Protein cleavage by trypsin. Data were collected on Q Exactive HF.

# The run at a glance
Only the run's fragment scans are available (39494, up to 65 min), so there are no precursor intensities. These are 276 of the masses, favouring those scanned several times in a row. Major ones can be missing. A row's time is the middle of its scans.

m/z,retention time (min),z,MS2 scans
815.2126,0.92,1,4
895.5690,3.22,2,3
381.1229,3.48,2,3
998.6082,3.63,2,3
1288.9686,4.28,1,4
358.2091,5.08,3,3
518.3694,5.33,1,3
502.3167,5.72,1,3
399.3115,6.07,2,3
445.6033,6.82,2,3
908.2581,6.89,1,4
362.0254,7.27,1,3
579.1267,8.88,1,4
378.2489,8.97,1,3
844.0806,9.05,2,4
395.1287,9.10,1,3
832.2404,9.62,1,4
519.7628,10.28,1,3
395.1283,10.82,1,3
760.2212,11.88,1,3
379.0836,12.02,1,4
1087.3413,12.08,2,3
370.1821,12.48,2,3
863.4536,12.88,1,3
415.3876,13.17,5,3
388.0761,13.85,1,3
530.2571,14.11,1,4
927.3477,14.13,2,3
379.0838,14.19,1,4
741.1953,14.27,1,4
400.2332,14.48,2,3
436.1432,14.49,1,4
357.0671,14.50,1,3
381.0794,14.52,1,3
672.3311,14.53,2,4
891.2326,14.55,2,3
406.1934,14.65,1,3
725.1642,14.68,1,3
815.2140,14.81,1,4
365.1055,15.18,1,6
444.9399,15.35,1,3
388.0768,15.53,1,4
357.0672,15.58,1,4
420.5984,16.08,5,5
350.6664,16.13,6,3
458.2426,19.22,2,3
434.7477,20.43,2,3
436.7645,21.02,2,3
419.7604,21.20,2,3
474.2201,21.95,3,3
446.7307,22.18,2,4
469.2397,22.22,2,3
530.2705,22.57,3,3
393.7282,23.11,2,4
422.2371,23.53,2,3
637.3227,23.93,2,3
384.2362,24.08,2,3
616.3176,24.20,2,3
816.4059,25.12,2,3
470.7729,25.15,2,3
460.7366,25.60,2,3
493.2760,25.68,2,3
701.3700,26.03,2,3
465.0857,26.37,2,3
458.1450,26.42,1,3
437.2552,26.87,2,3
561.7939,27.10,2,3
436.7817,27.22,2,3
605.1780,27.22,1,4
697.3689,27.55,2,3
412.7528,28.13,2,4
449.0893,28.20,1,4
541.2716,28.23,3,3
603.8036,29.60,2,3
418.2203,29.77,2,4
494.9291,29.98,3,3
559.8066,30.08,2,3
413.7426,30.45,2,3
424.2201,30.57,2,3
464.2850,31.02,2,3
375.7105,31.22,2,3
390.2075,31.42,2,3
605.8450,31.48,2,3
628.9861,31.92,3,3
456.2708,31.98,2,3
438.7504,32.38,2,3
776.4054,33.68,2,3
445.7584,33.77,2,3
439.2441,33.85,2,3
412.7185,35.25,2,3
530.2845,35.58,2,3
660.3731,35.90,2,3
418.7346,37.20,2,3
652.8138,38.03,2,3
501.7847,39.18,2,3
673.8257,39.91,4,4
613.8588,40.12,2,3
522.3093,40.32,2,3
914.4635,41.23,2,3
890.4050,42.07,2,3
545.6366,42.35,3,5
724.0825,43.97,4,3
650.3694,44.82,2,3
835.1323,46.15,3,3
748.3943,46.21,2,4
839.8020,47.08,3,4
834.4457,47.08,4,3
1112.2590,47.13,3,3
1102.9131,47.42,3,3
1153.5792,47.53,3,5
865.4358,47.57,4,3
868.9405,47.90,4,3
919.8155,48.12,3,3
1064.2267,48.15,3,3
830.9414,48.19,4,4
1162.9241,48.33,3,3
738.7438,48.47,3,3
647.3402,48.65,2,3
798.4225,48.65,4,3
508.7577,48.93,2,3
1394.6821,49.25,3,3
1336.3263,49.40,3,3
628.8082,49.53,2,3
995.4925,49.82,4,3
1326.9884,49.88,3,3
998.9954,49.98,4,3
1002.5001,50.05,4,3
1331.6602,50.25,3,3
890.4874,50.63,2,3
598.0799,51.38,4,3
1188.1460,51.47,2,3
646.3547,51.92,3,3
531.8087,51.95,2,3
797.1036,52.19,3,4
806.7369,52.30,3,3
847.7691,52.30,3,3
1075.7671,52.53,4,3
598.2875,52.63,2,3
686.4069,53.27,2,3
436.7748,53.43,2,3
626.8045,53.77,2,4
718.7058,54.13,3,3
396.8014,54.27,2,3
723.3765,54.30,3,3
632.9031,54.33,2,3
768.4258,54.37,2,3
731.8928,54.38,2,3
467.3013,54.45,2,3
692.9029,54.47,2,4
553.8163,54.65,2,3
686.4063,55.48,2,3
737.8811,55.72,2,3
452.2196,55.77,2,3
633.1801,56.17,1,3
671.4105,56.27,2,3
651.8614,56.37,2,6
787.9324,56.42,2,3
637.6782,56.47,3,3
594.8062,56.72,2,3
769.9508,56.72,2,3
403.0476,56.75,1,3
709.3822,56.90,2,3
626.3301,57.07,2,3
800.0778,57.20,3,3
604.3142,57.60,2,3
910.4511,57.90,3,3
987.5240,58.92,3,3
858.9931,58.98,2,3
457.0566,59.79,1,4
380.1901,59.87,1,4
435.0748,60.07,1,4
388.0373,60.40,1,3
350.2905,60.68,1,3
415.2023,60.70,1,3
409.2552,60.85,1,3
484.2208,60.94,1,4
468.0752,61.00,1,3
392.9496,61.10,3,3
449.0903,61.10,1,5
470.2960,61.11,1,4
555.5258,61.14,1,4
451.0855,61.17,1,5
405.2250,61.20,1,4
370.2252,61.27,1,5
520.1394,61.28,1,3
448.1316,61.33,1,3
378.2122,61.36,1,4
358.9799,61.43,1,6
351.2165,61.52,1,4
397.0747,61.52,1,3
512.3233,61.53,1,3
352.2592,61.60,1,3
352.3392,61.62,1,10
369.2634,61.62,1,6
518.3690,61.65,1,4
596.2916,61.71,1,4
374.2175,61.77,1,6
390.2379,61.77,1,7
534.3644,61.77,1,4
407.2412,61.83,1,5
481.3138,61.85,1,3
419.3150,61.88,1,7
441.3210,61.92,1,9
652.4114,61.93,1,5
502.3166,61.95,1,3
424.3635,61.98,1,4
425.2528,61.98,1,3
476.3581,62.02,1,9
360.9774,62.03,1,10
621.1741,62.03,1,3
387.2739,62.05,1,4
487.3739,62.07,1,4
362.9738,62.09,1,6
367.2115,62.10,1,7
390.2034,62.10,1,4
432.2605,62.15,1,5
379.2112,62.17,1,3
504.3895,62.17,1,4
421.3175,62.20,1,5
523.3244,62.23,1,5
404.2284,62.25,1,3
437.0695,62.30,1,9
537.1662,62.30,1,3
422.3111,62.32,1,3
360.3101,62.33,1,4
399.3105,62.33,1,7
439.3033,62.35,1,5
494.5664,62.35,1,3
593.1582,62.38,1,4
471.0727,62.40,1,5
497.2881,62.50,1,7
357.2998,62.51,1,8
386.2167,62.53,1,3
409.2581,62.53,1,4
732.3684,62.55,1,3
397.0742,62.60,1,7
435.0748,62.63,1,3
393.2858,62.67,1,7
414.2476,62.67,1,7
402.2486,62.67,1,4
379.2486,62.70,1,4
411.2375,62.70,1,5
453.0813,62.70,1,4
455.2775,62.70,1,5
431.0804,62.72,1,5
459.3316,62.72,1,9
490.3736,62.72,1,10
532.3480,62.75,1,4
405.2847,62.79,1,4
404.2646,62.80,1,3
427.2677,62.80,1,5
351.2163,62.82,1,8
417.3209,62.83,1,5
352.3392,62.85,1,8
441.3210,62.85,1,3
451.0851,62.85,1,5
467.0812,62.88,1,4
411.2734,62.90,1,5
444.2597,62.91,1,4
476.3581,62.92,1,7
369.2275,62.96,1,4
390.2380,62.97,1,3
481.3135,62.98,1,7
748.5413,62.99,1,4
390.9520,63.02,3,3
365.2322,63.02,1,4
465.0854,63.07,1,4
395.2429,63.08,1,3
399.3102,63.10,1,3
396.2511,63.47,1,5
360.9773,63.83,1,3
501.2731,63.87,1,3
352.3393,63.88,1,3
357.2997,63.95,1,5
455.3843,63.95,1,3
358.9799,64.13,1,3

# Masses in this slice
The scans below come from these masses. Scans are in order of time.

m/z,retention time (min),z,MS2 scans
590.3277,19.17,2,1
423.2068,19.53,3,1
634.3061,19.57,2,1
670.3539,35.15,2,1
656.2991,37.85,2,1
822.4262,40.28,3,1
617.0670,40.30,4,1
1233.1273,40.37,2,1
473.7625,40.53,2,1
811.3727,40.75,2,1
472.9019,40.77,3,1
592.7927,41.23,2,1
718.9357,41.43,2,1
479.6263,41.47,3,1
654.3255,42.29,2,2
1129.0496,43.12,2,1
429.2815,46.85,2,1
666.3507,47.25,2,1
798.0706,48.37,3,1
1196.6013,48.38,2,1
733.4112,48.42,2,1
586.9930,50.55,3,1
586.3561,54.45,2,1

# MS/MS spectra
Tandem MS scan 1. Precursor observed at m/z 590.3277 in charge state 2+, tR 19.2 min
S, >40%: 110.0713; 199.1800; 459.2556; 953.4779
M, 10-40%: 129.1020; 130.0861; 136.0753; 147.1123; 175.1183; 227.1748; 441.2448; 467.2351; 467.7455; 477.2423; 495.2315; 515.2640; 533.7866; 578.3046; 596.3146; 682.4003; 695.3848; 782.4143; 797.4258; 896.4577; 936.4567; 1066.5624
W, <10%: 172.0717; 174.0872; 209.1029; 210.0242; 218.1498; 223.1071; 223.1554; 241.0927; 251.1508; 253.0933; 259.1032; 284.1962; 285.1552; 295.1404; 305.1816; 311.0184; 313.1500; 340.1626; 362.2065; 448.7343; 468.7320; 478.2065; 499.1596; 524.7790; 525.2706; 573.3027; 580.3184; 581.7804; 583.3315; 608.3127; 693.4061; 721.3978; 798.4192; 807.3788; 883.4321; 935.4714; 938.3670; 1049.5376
Ranked matches:
1. ILGNSVHPGSAK | 0.99
Fragment matches:
147.1123	y1
218.1498	y2
305.1816	y3
362.2065	y4
459.2556	y5
596.3146	y6
695.3848	y7
782.4143	y8
896.4577	y9
448.7343	y9²⁺
953.4779	y10
477.2423	y10²⁺
1066.5624	y11
533.7866	y11²⁺
227.1748	b2
284.1962	b3
721.3978	b7
129.1020	y1-H2O
130.0861	y1-NH3
441.2448	y5-H2O
578.3046	y6-H2O
935.4714	y10-H2O
936.4567	y10-NH3
468.7320	y10-NH3²⁺
1049.5376	y11-NH3
524.7790	y11-H2O²⁺
525.2706	y11-NH3²⁺
199.1800	a2
693.4061	a7
172.0717	GN internal
241.0927	GNS-H2O internal
259.1032	GNS internal
285.1552	LGN internal
313.1500	PGSA internal
110.0713	immonium H

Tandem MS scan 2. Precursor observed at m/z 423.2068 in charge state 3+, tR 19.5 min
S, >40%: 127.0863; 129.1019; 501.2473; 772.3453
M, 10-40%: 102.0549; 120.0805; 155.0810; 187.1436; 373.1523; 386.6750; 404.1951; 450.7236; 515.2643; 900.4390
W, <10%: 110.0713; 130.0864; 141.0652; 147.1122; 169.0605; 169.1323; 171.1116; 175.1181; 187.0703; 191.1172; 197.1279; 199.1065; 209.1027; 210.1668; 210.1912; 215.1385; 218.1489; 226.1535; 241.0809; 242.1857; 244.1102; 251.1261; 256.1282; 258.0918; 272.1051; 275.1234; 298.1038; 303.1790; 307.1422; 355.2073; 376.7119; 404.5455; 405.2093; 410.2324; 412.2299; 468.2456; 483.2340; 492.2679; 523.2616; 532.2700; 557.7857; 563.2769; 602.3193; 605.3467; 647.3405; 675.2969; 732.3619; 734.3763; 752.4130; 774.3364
Ranked matches:
1. EGEEAFIHHAK | 0.99
Fragment matches:
147.1122	y1
218.1489	y2
355.2073	y3
492.2679	y4
605.3467	y5
303.1790	y5²⁺
752.4130	y6
376.7119	y6²⁺
412.2299	y7²⁺
187.0703	b2
129.1019	y1-H2O
130.0864	y1-NH3
532.2700	y9-H2O²⁺
169.0605	b2-H2O
298.1038	b3-H2O
102.0549	a1
110.0713	immonium H
120.0805	immonium F

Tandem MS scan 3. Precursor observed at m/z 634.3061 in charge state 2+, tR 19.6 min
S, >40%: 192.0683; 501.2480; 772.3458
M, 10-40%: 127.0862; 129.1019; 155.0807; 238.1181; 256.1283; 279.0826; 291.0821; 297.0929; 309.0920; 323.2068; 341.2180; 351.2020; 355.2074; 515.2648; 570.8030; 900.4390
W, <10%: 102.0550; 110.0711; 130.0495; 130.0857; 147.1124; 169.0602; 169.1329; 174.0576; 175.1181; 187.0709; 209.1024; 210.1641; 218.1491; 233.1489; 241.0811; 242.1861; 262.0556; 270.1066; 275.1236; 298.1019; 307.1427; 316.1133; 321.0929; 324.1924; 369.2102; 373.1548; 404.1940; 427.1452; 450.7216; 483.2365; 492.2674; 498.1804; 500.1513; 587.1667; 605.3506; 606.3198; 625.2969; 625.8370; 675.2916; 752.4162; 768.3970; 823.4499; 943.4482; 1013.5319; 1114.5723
Same neutral mass as scan 2, at another charge and at about the same time. Shared peaks include that scan's b2, y1, y2, y3, y4, y5 and y6.
Ranked matches:
1. EGEEAFIHHAK | 0.99
Fragment matches:
147.1124	y1
218.1491	y2
355.2074	y3
492.2674	y4
605.3506	y5
752.4162	y6
823.4499	y7
187.0709	b2
316.1133	b3
129.1019	y1-H2O
130.0857	y1-NH3
169.0602	b2-H2O
298.1019	b3-H2O
427.1452	b4-H2O
498.1804	b5-H2O
102.0550	a1
625.2969	precursor-H2O²⁺
110.0711	immonium H

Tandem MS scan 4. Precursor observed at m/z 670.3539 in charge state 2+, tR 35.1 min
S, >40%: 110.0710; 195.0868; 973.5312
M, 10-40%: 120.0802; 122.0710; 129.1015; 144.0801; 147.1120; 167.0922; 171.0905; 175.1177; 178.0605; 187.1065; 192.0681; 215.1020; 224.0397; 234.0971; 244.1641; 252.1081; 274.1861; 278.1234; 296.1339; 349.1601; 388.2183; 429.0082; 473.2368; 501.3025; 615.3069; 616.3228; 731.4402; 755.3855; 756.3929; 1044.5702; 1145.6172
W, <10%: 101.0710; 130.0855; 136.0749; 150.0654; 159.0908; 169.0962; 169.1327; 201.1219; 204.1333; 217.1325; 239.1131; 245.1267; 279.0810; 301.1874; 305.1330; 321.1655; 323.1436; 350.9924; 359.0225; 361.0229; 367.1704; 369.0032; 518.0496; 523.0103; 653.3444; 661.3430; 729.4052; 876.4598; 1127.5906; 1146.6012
Ranked matches:
1. GHTAPFIDLSGPK | 0.99
Fragment matches:
147.1120	y1
244.1641	y2
301.1874	y3
388.2183	y4
501.3025	y5
616.3228	y6
729.4052	y7
973.5312	y9
1044.5702	y10
1145.6172	y11
195.0868	b2
296.1339	b3
367.1704	b4
129.1015	y1-H2O
130.0855	y1-NH3
1127.5906	y11-H2O
278.1234	b3-H2O
349.1601	b4-H2O
167.0922	a2
661.3430	precursor-H2O²⁺
169.0962	AP internal
201.1219	LS internal
217.1325	PF-CO internal
239.1131	HT internal
245.1267	PF internal
473.2368	PFID internal
110.0710	immonium H
120.0802	immonium F

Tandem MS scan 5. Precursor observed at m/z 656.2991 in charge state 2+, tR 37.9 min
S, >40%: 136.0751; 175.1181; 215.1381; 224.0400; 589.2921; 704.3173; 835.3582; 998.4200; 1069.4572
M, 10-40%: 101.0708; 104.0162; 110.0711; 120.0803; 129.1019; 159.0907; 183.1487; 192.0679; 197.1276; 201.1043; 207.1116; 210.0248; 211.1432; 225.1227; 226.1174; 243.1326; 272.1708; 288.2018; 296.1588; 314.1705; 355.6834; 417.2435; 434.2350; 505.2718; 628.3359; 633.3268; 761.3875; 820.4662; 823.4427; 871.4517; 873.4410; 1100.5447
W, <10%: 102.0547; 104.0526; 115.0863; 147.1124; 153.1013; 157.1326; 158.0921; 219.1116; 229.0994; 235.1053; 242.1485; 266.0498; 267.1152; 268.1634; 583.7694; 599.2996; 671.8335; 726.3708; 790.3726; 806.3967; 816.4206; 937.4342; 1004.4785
Ranked matches:
1. ELAYMDGDELR | 0.99
Fragment matches:
175.1181	y1
288.2018	y2
417.2435	y3
589.2921	y5
704.3173	y6
835.3582	y7
998.4200	y8
1069.4572	y9
243.1326	b2
314.1705	b3
158.0921	y1-NH3
225.1227	b2-H2O
296.1588	b3-H2O
102.0547	a1
215.1381	a2
207.1116	AY-CO internal
235.1053	AY internal
104.0526	immonium M
136.0751	immonium Y
Probable second peptide in the scan: EDKPTSSKPGAPFITSTLQQAASTR [z=4] - y4 434.2350, y5 505.2718, y6 633.3268, y7 761.3875

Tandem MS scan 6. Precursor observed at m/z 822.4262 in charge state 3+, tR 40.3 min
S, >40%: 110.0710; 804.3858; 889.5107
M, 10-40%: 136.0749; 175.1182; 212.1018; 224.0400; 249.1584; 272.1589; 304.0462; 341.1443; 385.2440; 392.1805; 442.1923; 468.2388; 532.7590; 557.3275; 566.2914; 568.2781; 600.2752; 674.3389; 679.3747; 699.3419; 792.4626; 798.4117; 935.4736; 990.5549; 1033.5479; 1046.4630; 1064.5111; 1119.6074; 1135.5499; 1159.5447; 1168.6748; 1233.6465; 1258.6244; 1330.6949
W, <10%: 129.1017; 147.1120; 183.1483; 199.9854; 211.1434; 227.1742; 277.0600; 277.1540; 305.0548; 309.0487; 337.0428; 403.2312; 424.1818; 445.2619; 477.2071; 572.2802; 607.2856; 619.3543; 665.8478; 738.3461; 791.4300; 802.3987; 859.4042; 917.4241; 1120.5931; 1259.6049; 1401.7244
Ranked matches:
1. LYDAHVVHEAPNETPLLYIDR | 0.90
Fragment matches:
175.1182	y1
403.2312	y3
566.2914	y4
679.3747	y5
792.4626	y6
889.5107	y7
445.2619	y7²⁺
990.5549	y8
1119.6074	y9
1233.6465	y10
1330.6949	y11
665.8478	y11²⁺
1401.7244	y12
277.1540	b2
392.1805	b3
600.2752	b5
699.3419	b6
798.4117	b7
935.4736	b8
468.2388	b8²⁺
1064.5111	b9
532.7590	b9²⁺
1135.5499	b10
568.2781	b10²⁺
738.3461	b13²⁺
249.1584	a2
572.2802	a5
183.1483	PL-CO internal
211.1434	PL internal
212.1018	PN internal
227.1742	LL internal
341.1443	PNE internal
442.1923	PNET internal
110.0710	immonium H
136.0749	immonium Y

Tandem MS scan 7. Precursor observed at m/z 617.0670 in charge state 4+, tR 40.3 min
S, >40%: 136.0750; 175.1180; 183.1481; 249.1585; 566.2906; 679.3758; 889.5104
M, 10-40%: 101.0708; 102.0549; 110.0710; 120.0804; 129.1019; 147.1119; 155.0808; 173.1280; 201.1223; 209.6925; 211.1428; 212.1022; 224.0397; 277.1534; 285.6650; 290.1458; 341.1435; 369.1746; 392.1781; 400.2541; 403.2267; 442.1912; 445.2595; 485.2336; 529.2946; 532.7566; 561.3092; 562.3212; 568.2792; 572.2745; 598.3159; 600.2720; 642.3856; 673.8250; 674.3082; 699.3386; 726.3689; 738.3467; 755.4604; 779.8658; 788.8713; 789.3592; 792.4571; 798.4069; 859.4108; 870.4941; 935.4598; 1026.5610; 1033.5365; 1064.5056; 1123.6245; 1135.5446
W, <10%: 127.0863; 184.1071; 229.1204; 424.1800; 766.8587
The same neutral mass as scan 6, in a different charge state and at about the same time. Shared peaks include that scan's b13²⁺, y1, y3, y4, y5, y6, y7 and y7²⁺.
Ranked matches:
1. LYDAHVVHEAPNETPLLYIDR | 0.99
Fragment matches:
175.1180	y1
290.1458	y2
403.2267	y3
566.2906	y4
679.3758	y5
792.4571	y6
889.5104	y7
445.2595	y7²⁺
277.1534	b2
392.1781	b3
600.2720	b5
699.3386	b6
798.4069	b7
935.4598	b8
1064.5056	b9
532.7566	b9²⁺
1135.5446	b10
568.2792	b10²⁺
673.8250	b12²⁺
738.3467	b13²⁺
788.8713	b14²⁺
779.8658	b14-H2O²⁺
249.1585	a2
183.1481	PL-CO internal
184.1071	PN-CO internal
211.1428	PL internal
212.1022	PN internal
341.1435	PNE internal
442.1912	PNET internal
102.0549	immonium E
110.0710	immonium H
136.0750	immonium Y

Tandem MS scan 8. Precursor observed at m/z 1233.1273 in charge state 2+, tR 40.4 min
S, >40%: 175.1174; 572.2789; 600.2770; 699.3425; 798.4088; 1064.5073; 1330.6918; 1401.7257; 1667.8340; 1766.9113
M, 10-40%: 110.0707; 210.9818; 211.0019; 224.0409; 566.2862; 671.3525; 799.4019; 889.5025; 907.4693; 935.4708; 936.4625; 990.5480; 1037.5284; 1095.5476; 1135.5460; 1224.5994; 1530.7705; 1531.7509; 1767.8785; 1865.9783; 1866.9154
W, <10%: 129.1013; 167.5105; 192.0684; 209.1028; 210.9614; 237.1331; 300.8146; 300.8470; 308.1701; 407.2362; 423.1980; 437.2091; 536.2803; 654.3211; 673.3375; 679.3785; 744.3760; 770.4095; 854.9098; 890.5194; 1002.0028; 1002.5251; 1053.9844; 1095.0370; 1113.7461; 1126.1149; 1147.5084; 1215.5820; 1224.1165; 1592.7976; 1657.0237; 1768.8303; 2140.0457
Same neutral mass as scan 7, in a different charge state and at about the same time. The peaks in common include that scan's b7, b8, b9, b10, y1, y4, y5 and y7.
Ranked matches:
1. LYDAHVVHEAPNETPLLYIDR | 0.99
Fragment matches:
175.1174	y1
566.2862	y4
679.3785	y5
889.5025	y7
990.5480	y8
1330.6918	y11
1401.7257	y12
1530.7705	y13
1667.8340	y14
1766.9113	y15
1865.9783	y16
1002.0028	y17²⁺
1037.5284	y18²⁺
1095.0370	y19²⁺
600.2770	b5
699.3425	b6
798.4088	b7
935.4708	b8
1064.5073	b9
1135.5460	b10
1768.8303	b16-H2O
572.2789	a5
770.4095	a7
907.4693	a8
1224.1165	precursor-H2O²⁺
1224.5994	precursor-NH3²⁺
209.1028	AH internal
237.1331	HV internal
308.1701	AHV internal
407.2362	AHVV internal
423.1980	DAHV internal
437.2091	VHEA internal
110.0707	immonium H
1095.5476	y19²⁺ isotope

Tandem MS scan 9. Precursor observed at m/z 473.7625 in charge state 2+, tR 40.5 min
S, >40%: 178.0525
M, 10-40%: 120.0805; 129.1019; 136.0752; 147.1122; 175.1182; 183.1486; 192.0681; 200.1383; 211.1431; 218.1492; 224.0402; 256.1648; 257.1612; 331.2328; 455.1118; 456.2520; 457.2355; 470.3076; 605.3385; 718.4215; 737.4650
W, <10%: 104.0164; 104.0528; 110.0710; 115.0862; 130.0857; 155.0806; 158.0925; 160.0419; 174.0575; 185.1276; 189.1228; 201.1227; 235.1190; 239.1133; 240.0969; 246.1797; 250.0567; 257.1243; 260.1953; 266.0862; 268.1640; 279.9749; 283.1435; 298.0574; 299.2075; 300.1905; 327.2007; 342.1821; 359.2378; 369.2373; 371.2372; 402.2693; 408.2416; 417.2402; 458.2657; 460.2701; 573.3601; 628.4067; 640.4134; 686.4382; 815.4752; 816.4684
Ranked matches:
1. MPLFSPVR | 0.99
Fragment matches:
175.1182	y1
371.2372	y3
458.2657	y4
605.3385	y5
718.4215	y6
815.4752	y7
408.2416	y7²⁺
342.1821	b3
158.0925	y1-NH3
257.1612	y2-NH3
104.0528	immonium M
120.0805	immonium F

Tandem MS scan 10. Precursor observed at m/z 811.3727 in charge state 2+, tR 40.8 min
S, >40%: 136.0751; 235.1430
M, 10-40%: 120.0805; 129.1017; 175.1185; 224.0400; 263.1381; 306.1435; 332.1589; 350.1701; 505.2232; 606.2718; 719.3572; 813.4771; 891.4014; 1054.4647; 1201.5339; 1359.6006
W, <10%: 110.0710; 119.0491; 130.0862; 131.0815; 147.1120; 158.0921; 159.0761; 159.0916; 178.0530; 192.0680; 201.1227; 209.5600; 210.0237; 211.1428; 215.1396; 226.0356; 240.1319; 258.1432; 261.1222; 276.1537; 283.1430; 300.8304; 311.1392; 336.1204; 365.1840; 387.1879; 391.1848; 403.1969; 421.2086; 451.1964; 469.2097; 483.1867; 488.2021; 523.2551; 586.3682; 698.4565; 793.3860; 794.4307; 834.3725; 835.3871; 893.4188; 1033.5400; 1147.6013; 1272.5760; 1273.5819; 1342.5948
Ranked matches:
1. YVSAFYGDLTNDEK | 0.99
Fragment matches:
147.1120	y1
276.1537	y2
391.1848	y3
505.2232	y4
606.2718	y5
719.3572	y6
834.3725	y7
891.4014	y8
1054.4647	y9
1201.5339	y10
1272.5760	y11
1359.6006	y12
263.1381	b2
350.1701	b3
421.2086	b4
129.1017	y1-H2O
130.0862	y1-NH3
258.1432	y2-H2O
488.2021	y4-NH3
332.1589	b3-H2O
403.1969	b4-H2O
235.1430	a2
131.0815	SA-CO internal
159.0761	SA internal
215.1396	LT internal
283.1430	FY-CO internal
306.1435	SAF internal
311.1392	FY internal
336.1204	YGD internal
387.1879	GDLT internal
469.2097	SAFY internal
483.1867	FYGD internal
120.0805	immonium F
136.0751	immonium Y
1273.5819	y11 isotope

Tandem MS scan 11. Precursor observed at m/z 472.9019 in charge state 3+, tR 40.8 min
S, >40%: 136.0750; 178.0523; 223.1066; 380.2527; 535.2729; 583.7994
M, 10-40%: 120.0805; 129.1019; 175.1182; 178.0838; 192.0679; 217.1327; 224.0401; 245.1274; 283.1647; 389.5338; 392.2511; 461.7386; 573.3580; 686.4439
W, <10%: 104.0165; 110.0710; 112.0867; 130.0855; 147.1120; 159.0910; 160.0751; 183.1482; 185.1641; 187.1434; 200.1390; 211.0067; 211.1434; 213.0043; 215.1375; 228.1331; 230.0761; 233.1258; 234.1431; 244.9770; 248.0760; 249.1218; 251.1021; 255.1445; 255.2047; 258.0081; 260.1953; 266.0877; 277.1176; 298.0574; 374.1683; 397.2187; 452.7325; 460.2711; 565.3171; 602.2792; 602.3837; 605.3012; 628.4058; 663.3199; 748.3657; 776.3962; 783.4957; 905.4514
Ranked matches:
1. SYPFEIDSFRR | 0.99
Fragment matches:
175.1182	y1
565.3171	y4
283.1647	y4²⁺
397.2187	y6²⁺
461.7386	y7²⁺
535.2729	y8²⁺
583.7994	y9²⁺
389.5338	y9³⁺
251.1021	b2
663.3199	y5-NH3
776.3962	y6-NH3
905.4514	y7-NH3
452.7325	y7-H2O²⁺
223.1066	a2
374.1683	PFE internal
602.2792	PFEID internal
112.0867	immonium R-NH3
120.0805	immonium F
136.0750	immonium Y

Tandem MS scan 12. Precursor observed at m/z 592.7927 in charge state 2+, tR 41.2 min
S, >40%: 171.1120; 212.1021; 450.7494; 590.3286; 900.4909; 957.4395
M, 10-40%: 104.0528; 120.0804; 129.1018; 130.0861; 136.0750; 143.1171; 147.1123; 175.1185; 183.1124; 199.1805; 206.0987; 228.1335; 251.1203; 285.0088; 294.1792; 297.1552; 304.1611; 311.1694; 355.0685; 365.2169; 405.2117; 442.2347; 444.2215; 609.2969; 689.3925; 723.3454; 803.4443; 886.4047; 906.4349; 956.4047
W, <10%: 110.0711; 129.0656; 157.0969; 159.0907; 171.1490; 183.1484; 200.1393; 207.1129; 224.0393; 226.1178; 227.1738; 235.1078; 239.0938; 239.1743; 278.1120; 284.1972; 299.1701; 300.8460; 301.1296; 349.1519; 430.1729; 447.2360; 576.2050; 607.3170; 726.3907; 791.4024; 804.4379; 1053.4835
Ranked matches:
1. AGVAYNWEFK | 0.99
Fragment matches:
147.1123	y1
294.1792	y2
609.2969	y4
723.3454	y5
886.4047	y6
957.4395	y7
129.0656	b2
228.1335	b3
299.1701	b4
129.1018	y1-H2O
130.0861	y1-NH3
405.2117	y3-H2O
444.2215	b5-H2O
200.1393	a3
349.1519	AYN internal
430.1729	NWE internal
120.0804	immonium F
136.0750	immonium Y
159.0907	immonium W

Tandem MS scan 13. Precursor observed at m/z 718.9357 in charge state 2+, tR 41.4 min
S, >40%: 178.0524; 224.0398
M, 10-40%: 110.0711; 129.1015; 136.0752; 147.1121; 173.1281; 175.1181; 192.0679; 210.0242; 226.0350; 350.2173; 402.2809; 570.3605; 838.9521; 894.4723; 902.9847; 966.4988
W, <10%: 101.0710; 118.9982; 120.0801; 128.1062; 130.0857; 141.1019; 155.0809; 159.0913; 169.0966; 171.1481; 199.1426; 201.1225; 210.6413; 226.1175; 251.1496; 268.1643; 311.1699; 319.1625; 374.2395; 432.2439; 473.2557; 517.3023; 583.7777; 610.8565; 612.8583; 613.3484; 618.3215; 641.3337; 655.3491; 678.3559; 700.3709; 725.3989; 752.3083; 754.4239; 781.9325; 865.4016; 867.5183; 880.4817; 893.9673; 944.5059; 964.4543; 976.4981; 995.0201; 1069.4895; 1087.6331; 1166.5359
Ranked matches:
1. LVHYQLIPVNLK | 0.99
Fragment matches:
147.1121	y1
374.2395	y3
570.3605	y5
1087.6331	y9
612.8583	y10²⁺
350.2173	b3
641.3337	b5
754.4239	b6
867.5183	b7
129.1015	y1-H2O
130.0857	y1-NH3
613.3484	a5
101.0710	immonium Q
110.0711	immonium H
136.0752	immonium Y

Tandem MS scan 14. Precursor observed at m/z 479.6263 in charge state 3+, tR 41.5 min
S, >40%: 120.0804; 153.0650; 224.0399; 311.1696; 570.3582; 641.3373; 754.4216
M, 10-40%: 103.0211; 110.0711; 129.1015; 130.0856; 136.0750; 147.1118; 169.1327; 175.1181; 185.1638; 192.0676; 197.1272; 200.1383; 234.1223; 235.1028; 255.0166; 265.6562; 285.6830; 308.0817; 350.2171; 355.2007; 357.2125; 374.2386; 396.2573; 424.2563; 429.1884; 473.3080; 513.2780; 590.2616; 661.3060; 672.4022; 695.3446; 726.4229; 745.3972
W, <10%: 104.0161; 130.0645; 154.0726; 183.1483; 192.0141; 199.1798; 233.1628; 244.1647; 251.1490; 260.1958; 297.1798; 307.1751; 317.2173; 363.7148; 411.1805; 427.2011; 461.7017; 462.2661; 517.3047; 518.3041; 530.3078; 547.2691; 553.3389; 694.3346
The same neutral mass as scan 13, at another charge and at about the same time. The peaks in common include scan 13's b3, b5, b6, y1, y3 and y5.
Ranked matches:
1. LVHYQLIPVNLK | 0.99
Fragment matches:
147.1118	y1
260.1958	y2
374.2386	y3
473.3080	y4
570.3582	y5
285.6830	y5²⁺
350.2171	b3
513.2780	b4
641.3373	b5
754.4216	b6
129.1015	y1-H2O
130.0856	y1-NH3
357.2125	y3-NH3
185.1638	a2
726.4229	a6
311.1696	PVN internal
424.2563	IPVN internal
429.1884	HYQ internal
110.0711	immonium H
136.0750	immonium Y

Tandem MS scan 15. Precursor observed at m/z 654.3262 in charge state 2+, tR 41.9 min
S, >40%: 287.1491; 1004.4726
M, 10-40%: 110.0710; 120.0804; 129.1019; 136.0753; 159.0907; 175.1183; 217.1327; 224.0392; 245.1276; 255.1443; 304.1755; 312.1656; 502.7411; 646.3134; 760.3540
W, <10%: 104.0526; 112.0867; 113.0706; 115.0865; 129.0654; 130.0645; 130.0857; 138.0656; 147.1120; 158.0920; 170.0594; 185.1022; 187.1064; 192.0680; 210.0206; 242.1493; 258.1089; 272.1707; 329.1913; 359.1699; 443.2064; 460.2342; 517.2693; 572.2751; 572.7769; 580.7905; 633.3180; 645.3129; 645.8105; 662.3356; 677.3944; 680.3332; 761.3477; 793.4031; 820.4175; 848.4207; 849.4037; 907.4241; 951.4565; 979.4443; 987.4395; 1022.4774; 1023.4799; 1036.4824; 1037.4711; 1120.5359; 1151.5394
Ranked matches:
1. FRPFNWMGPR | 0.99
Fragment matches:
175.1183	y1
272.1707	y2
329.1913	y3
460.2342	y4
646.3134	y5
760.3540	y6
907.4241	y7
1004.4726	y8
502.7411	y8²⁺
580.7905	y9²⁺
304.1755	b2
662.3356	b5
848.4207	b6
979.4443	b7
1036.4824	b8
158.0920	y1-NH3
255.1443	y2-NH3
312.1656	y3-NH3
443.2064	y4-NH3
987.4395	y8-NH3
572.2751	y9-NH3²⁺
287.1491	b2-NH3
820.4175	a6
951.4565	a7
645.3129	precursor-H2O²⁺
645.8105	precursor-NH3²⁺
217.1327	PF-CO internal
245.1276	PF internal
359.1699	PFN internal
104.0526	immonium M
112.0867	immonium R-NH3
120.0804	immonium F
159.0907	immonium W
572.7769	y9-NH3²⁺ isotope

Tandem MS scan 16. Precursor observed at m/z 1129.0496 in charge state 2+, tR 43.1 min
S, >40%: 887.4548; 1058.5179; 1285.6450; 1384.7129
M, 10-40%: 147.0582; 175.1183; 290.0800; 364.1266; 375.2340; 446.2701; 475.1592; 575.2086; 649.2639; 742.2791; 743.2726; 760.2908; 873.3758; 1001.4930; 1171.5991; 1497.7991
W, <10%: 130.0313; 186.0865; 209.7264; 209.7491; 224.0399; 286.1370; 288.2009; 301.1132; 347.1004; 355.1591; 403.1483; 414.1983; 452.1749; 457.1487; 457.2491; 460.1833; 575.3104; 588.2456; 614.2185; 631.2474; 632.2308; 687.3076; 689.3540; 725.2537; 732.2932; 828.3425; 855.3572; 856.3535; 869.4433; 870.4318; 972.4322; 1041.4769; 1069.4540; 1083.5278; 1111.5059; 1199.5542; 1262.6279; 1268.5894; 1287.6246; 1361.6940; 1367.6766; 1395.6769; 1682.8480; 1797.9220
Ranked matches:
1. DGLC[+71.0371]DGQIVNIGNPTNEASIR | 0.90
Fragment matches:
175.1183	y1
288.2009	y2
375.2340	y3
446.2701	y4
575.3104	y5
689.3540	y6
887.4548	y8
1001.4930	y9
1058.5179	y10
1171.5991	y11
1285.6450	y12
1384.7129	y13
1497.7991	y14
1797.9220	y17
286.1370	b3
460.1833	b4
575.2086	b5
632.2308	b6
760.2908	b7
873.3758	b8
972.4322	b9
1199.5542	b11
869.4433	y8-H2O
870.4318	y8-NH3
1041.4769	y10-NH3
1367.6766	y13-NH3
614.2185	b6-H2O
742.2791	b7-H2O
743.2726	b7-NH3
855.3572	b8-H2O
856.3535	b8-NH3
1069.4540	b10-NH3
732.2932	a7
186.0865	GQ internal
290.0800	C[+71.0371]D internal
301.1132	DGQ internal
347.1004	C[+71.0371]DG internal
414.1983	DGQI internal
475.1592	C[+71.0371]DGQ internal

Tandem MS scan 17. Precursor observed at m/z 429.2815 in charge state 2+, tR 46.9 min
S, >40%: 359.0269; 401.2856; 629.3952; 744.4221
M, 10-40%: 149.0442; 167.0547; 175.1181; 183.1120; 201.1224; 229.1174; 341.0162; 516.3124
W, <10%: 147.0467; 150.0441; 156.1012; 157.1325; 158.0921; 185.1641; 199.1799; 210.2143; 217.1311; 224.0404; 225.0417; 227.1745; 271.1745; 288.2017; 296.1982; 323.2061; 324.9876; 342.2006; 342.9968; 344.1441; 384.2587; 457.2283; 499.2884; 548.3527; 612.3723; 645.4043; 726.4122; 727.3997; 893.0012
Ranked matches:
1. VLPFIIR | 0.90
Fragment matches:
175.1181	y1
288.2017	y2
401.2856	y3
548.3527	y4
645.4043	y5
323.2061	y5²⁺
158.0921	y1-NH3
271.1745	y2-NH3
384.2587	y3-NH3
185.1641	a2

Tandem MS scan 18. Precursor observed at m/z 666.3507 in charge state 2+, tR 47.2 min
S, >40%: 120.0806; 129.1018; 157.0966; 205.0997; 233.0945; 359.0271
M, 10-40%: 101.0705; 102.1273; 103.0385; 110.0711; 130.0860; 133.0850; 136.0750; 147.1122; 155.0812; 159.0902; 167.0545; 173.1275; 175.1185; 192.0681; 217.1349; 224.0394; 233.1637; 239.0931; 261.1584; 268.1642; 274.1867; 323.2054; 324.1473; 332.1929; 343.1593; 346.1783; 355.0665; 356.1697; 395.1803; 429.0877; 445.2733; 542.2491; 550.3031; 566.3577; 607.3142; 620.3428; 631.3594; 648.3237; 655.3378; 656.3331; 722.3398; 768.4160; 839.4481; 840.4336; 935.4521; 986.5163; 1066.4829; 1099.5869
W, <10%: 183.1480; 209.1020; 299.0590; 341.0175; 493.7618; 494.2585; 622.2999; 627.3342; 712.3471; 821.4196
Ranked matches:
1. TMLFAHWLGQK | 0.99
Fragment matches:
147.1122	y1
332.1929	y3
445.2733	y4
631.3594	y5
768.4160	y6
839.4481	y7
986.5163	y8
493.7618	y8²⁺
550.3031	y9²⁺
233.0945	b2
346.1783	b3
129.1018	y1-H2O
130.0860	y1-NH3
607.3142	y10-NH3²⁺
205.0997	a2
209.1020	AH internal
233.1637	LF-CO internal
261.1584	LF internal
356.1697	FAH internal
395.1803	AHW internal
542.2491	FAHW internal
101.0705	immonium Q
110.0711	immonium H
120.0806	immonium F
159.0902	immonium W
494.2585	y8²⁺ isotope

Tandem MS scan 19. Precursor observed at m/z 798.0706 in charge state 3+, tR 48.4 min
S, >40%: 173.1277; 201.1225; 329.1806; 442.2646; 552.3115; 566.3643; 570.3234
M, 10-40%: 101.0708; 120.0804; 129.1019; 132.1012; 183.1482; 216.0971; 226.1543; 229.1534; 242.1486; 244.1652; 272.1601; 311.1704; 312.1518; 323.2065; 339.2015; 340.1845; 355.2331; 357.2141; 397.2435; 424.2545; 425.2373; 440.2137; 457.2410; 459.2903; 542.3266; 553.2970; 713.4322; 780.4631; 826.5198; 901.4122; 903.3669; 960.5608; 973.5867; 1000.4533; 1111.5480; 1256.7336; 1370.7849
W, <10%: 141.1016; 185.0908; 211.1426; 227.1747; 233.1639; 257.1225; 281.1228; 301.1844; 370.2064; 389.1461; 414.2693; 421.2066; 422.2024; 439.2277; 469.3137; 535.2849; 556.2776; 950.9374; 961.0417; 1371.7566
Ranked matches:
1. MEQIIADQAPIAPIYQYTNGR | 0.60
2. another sequence or form | 0.40
Fragment matches:
901.4122	y7
1111.5480	y9
556.2776	y9²⁺
389.1461	b3
101.0708	immonium Q

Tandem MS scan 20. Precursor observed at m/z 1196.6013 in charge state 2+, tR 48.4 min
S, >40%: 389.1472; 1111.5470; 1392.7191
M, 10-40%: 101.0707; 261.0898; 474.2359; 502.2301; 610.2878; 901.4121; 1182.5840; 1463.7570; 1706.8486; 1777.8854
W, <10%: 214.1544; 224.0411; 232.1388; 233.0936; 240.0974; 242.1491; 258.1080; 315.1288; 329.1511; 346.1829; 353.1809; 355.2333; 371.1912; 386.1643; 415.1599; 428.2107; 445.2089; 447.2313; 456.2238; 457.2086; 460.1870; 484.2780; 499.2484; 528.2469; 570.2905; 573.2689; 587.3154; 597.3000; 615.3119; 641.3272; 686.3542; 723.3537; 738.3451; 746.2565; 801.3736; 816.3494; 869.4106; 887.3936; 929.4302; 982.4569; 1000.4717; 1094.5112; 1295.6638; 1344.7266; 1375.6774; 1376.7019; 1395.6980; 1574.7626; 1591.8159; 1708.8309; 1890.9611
Ranked matches:
1. MEQIIADQAPIAPIYQYTNGR | 0.99
Fragment matches:
232.1388	y2
346.1829	y3
447.2313	y4
610.2878	y5
738.3451	y6
901.4121	y7
1111.5470	y9
1182.5840	y10
1295.6638	y11
1392.7191	y12
1463.7570	y13
1591.8159	y14
1706.8486	y15
1777.8854	y16
1890.9611	y17
261.0898	b2
389.1472	b3
502.2301	b4
615.3119	b5
686.3542	b6
801.3736	b7
929.4302	b8
1000.4717	b9
329.1511	y3-NH3
1094.5112	y9-NH3
1375.6774	y12-NH3
1574.7626	y14-NH3
597.3000	b5-H2O
982.4569	b9-H2O
233.0936	a2
474.2359	a4
587.3154	a5
214.1544	QI-CO internal
240.0974	EQ-H2O internal
242.1491	QI internal
258.1080	EQ internal
315.1288	ADQ internal
353.1809	EQI-H2O internal
355.2333	QII internal
371.1912	EQI internal
386.1643	ADQA internal
428.2107	IADQ internal
101.0707	immonium Q

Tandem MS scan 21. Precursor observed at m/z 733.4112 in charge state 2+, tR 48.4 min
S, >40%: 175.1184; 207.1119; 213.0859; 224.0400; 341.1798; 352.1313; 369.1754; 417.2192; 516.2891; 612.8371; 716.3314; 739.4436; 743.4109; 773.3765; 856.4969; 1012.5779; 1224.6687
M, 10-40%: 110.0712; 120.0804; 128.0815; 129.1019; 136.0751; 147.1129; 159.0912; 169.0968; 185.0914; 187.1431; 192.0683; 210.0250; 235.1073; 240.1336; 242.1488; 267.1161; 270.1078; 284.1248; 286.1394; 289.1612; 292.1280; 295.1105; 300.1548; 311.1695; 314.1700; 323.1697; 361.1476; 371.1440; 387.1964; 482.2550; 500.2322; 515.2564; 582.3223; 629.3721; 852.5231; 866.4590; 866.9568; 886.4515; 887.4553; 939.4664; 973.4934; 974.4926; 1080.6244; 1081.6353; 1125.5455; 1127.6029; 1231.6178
Ranked matches:
1. AGLPDGVINLVQGGR | 0.98
Fragment matches:
175.1184	y1
289.1612	y3
417.2192	y4
516.2891	y5
629.3721	y6
743.4109	y7
856.4969	y8
1012.5779	y10
1127.6029	y11
1224.6687	y12
612.8371	y12²⁺
242.1488	b3
270.1078	PDG internal
369.1754	PDGV internal

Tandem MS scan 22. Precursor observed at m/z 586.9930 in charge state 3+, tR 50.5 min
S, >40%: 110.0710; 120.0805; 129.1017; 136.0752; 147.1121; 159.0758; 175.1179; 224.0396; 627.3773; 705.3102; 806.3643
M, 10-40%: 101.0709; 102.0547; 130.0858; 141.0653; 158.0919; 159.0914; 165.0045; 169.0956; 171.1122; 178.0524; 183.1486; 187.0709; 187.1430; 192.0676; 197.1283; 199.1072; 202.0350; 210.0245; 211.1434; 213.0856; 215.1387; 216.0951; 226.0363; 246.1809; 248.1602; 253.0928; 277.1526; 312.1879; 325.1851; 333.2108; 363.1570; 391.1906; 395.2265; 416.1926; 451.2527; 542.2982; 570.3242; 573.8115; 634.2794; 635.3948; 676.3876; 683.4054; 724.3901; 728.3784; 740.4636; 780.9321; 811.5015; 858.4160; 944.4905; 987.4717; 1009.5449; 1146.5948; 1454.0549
Ranked matches:
1. TPLTSLHGYLETLSVK | 0.99
Fragment matches:
147.1121	y1
246.1809	y2
333.2108	y3
676.3876	y6
1009.5449	y9
1146.5948	y10
573.8115	y10²⁺
724.3901	y13²⁺
780.9321	y14²⁺
199.1072	b2
312.1879	b3
542.2982	b10²⁺
129.1017	y1-H2O
130.0858	y1-NH3
215.1387	y4-NH3²⁺
395.2265	b4-H2O
171.1122	a2
102.0547	immonium E
110.0710	immonium H
136.0752	immonium Y

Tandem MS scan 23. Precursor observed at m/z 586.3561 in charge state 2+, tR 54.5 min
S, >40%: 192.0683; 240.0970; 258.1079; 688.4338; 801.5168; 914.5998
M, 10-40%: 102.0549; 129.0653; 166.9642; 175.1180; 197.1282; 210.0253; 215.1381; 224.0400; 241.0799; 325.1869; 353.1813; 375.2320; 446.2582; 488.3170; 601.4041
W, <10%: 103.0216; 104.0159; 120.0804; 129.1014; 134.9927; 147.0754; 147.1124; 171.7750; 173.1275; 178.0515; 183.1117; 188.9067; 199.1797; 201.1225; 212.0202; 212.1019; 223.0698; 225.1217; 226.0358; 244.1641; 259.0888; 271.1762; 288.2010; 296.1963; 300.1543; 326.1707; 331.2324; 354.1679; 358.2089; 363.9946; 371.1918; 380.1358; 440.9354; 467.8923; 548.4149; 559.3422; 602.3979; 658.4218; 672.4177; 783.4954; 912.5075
Ranked matches:
1. EQILSLLSLR | 0.99
Fragment matches:
175.1180	y1
288.2010	y2
375.2320	y3
488.3170	y4
601.4041	y5
688.4338	y6
801.5168	y7
914.5998	y8
258.1079	b2
371.1918	b3
271.1762	y2-NH3
358.2089	y3-NH3
240.0970	b2-H2O
241.0799	b2-NH3
353.1813	b3-H2O
354.1679	b3-NH3
102.0549	a1
173.1275	LS-CO internal
183.1117	LS-H2O internal
201.1225	LS internal

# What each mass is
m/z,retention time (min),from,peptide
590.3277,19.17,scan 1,ILGNSVHPGSAK
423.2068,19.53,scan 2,EGEEAFIHHAK
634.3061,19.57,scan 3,EGEEAFIHHAK
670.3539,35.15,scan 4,GHTAPFIDLSGPK
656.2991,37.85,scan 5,ELAYMDGDELR
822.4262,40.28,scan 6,LYDAHVVHEAPNETPLLYIDR
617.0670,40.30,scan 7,LYDAHVVHEAPNETPLLYIDR
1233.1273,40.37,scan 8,LYDAHVVHEAPNETPLLYIDR
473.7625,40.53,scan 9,MPLFSPVR
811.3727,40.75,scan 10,YVSAFYGDLTNDEK
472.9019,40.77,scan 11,SYPFEIDSFRR
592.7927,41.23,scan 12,AGVAYNWEFK
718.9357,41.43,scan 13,LVHYQLIPVNLK
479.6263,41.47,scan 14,LVHYQLIPVNLK
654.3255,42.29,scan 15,FRPFNWMGPR
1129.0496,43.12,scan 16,DGLC[+71.0371]DGQIVNIGNPTNEASIR
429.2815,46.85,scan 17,VLPFIIR
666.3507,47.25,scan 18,TMLFAHWLGQK
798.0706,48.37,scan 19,MEQIIADQAPIAPIYQYTNGR (uncertain)
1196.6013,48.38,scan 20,MEQIIADQAPIAPIYQYTNGR
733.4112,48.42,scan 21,AGLPDGVINLVQGGR
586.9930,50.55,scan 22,TPLTSLHGYLETLSVK
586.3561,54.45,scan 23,EQILSLLSLR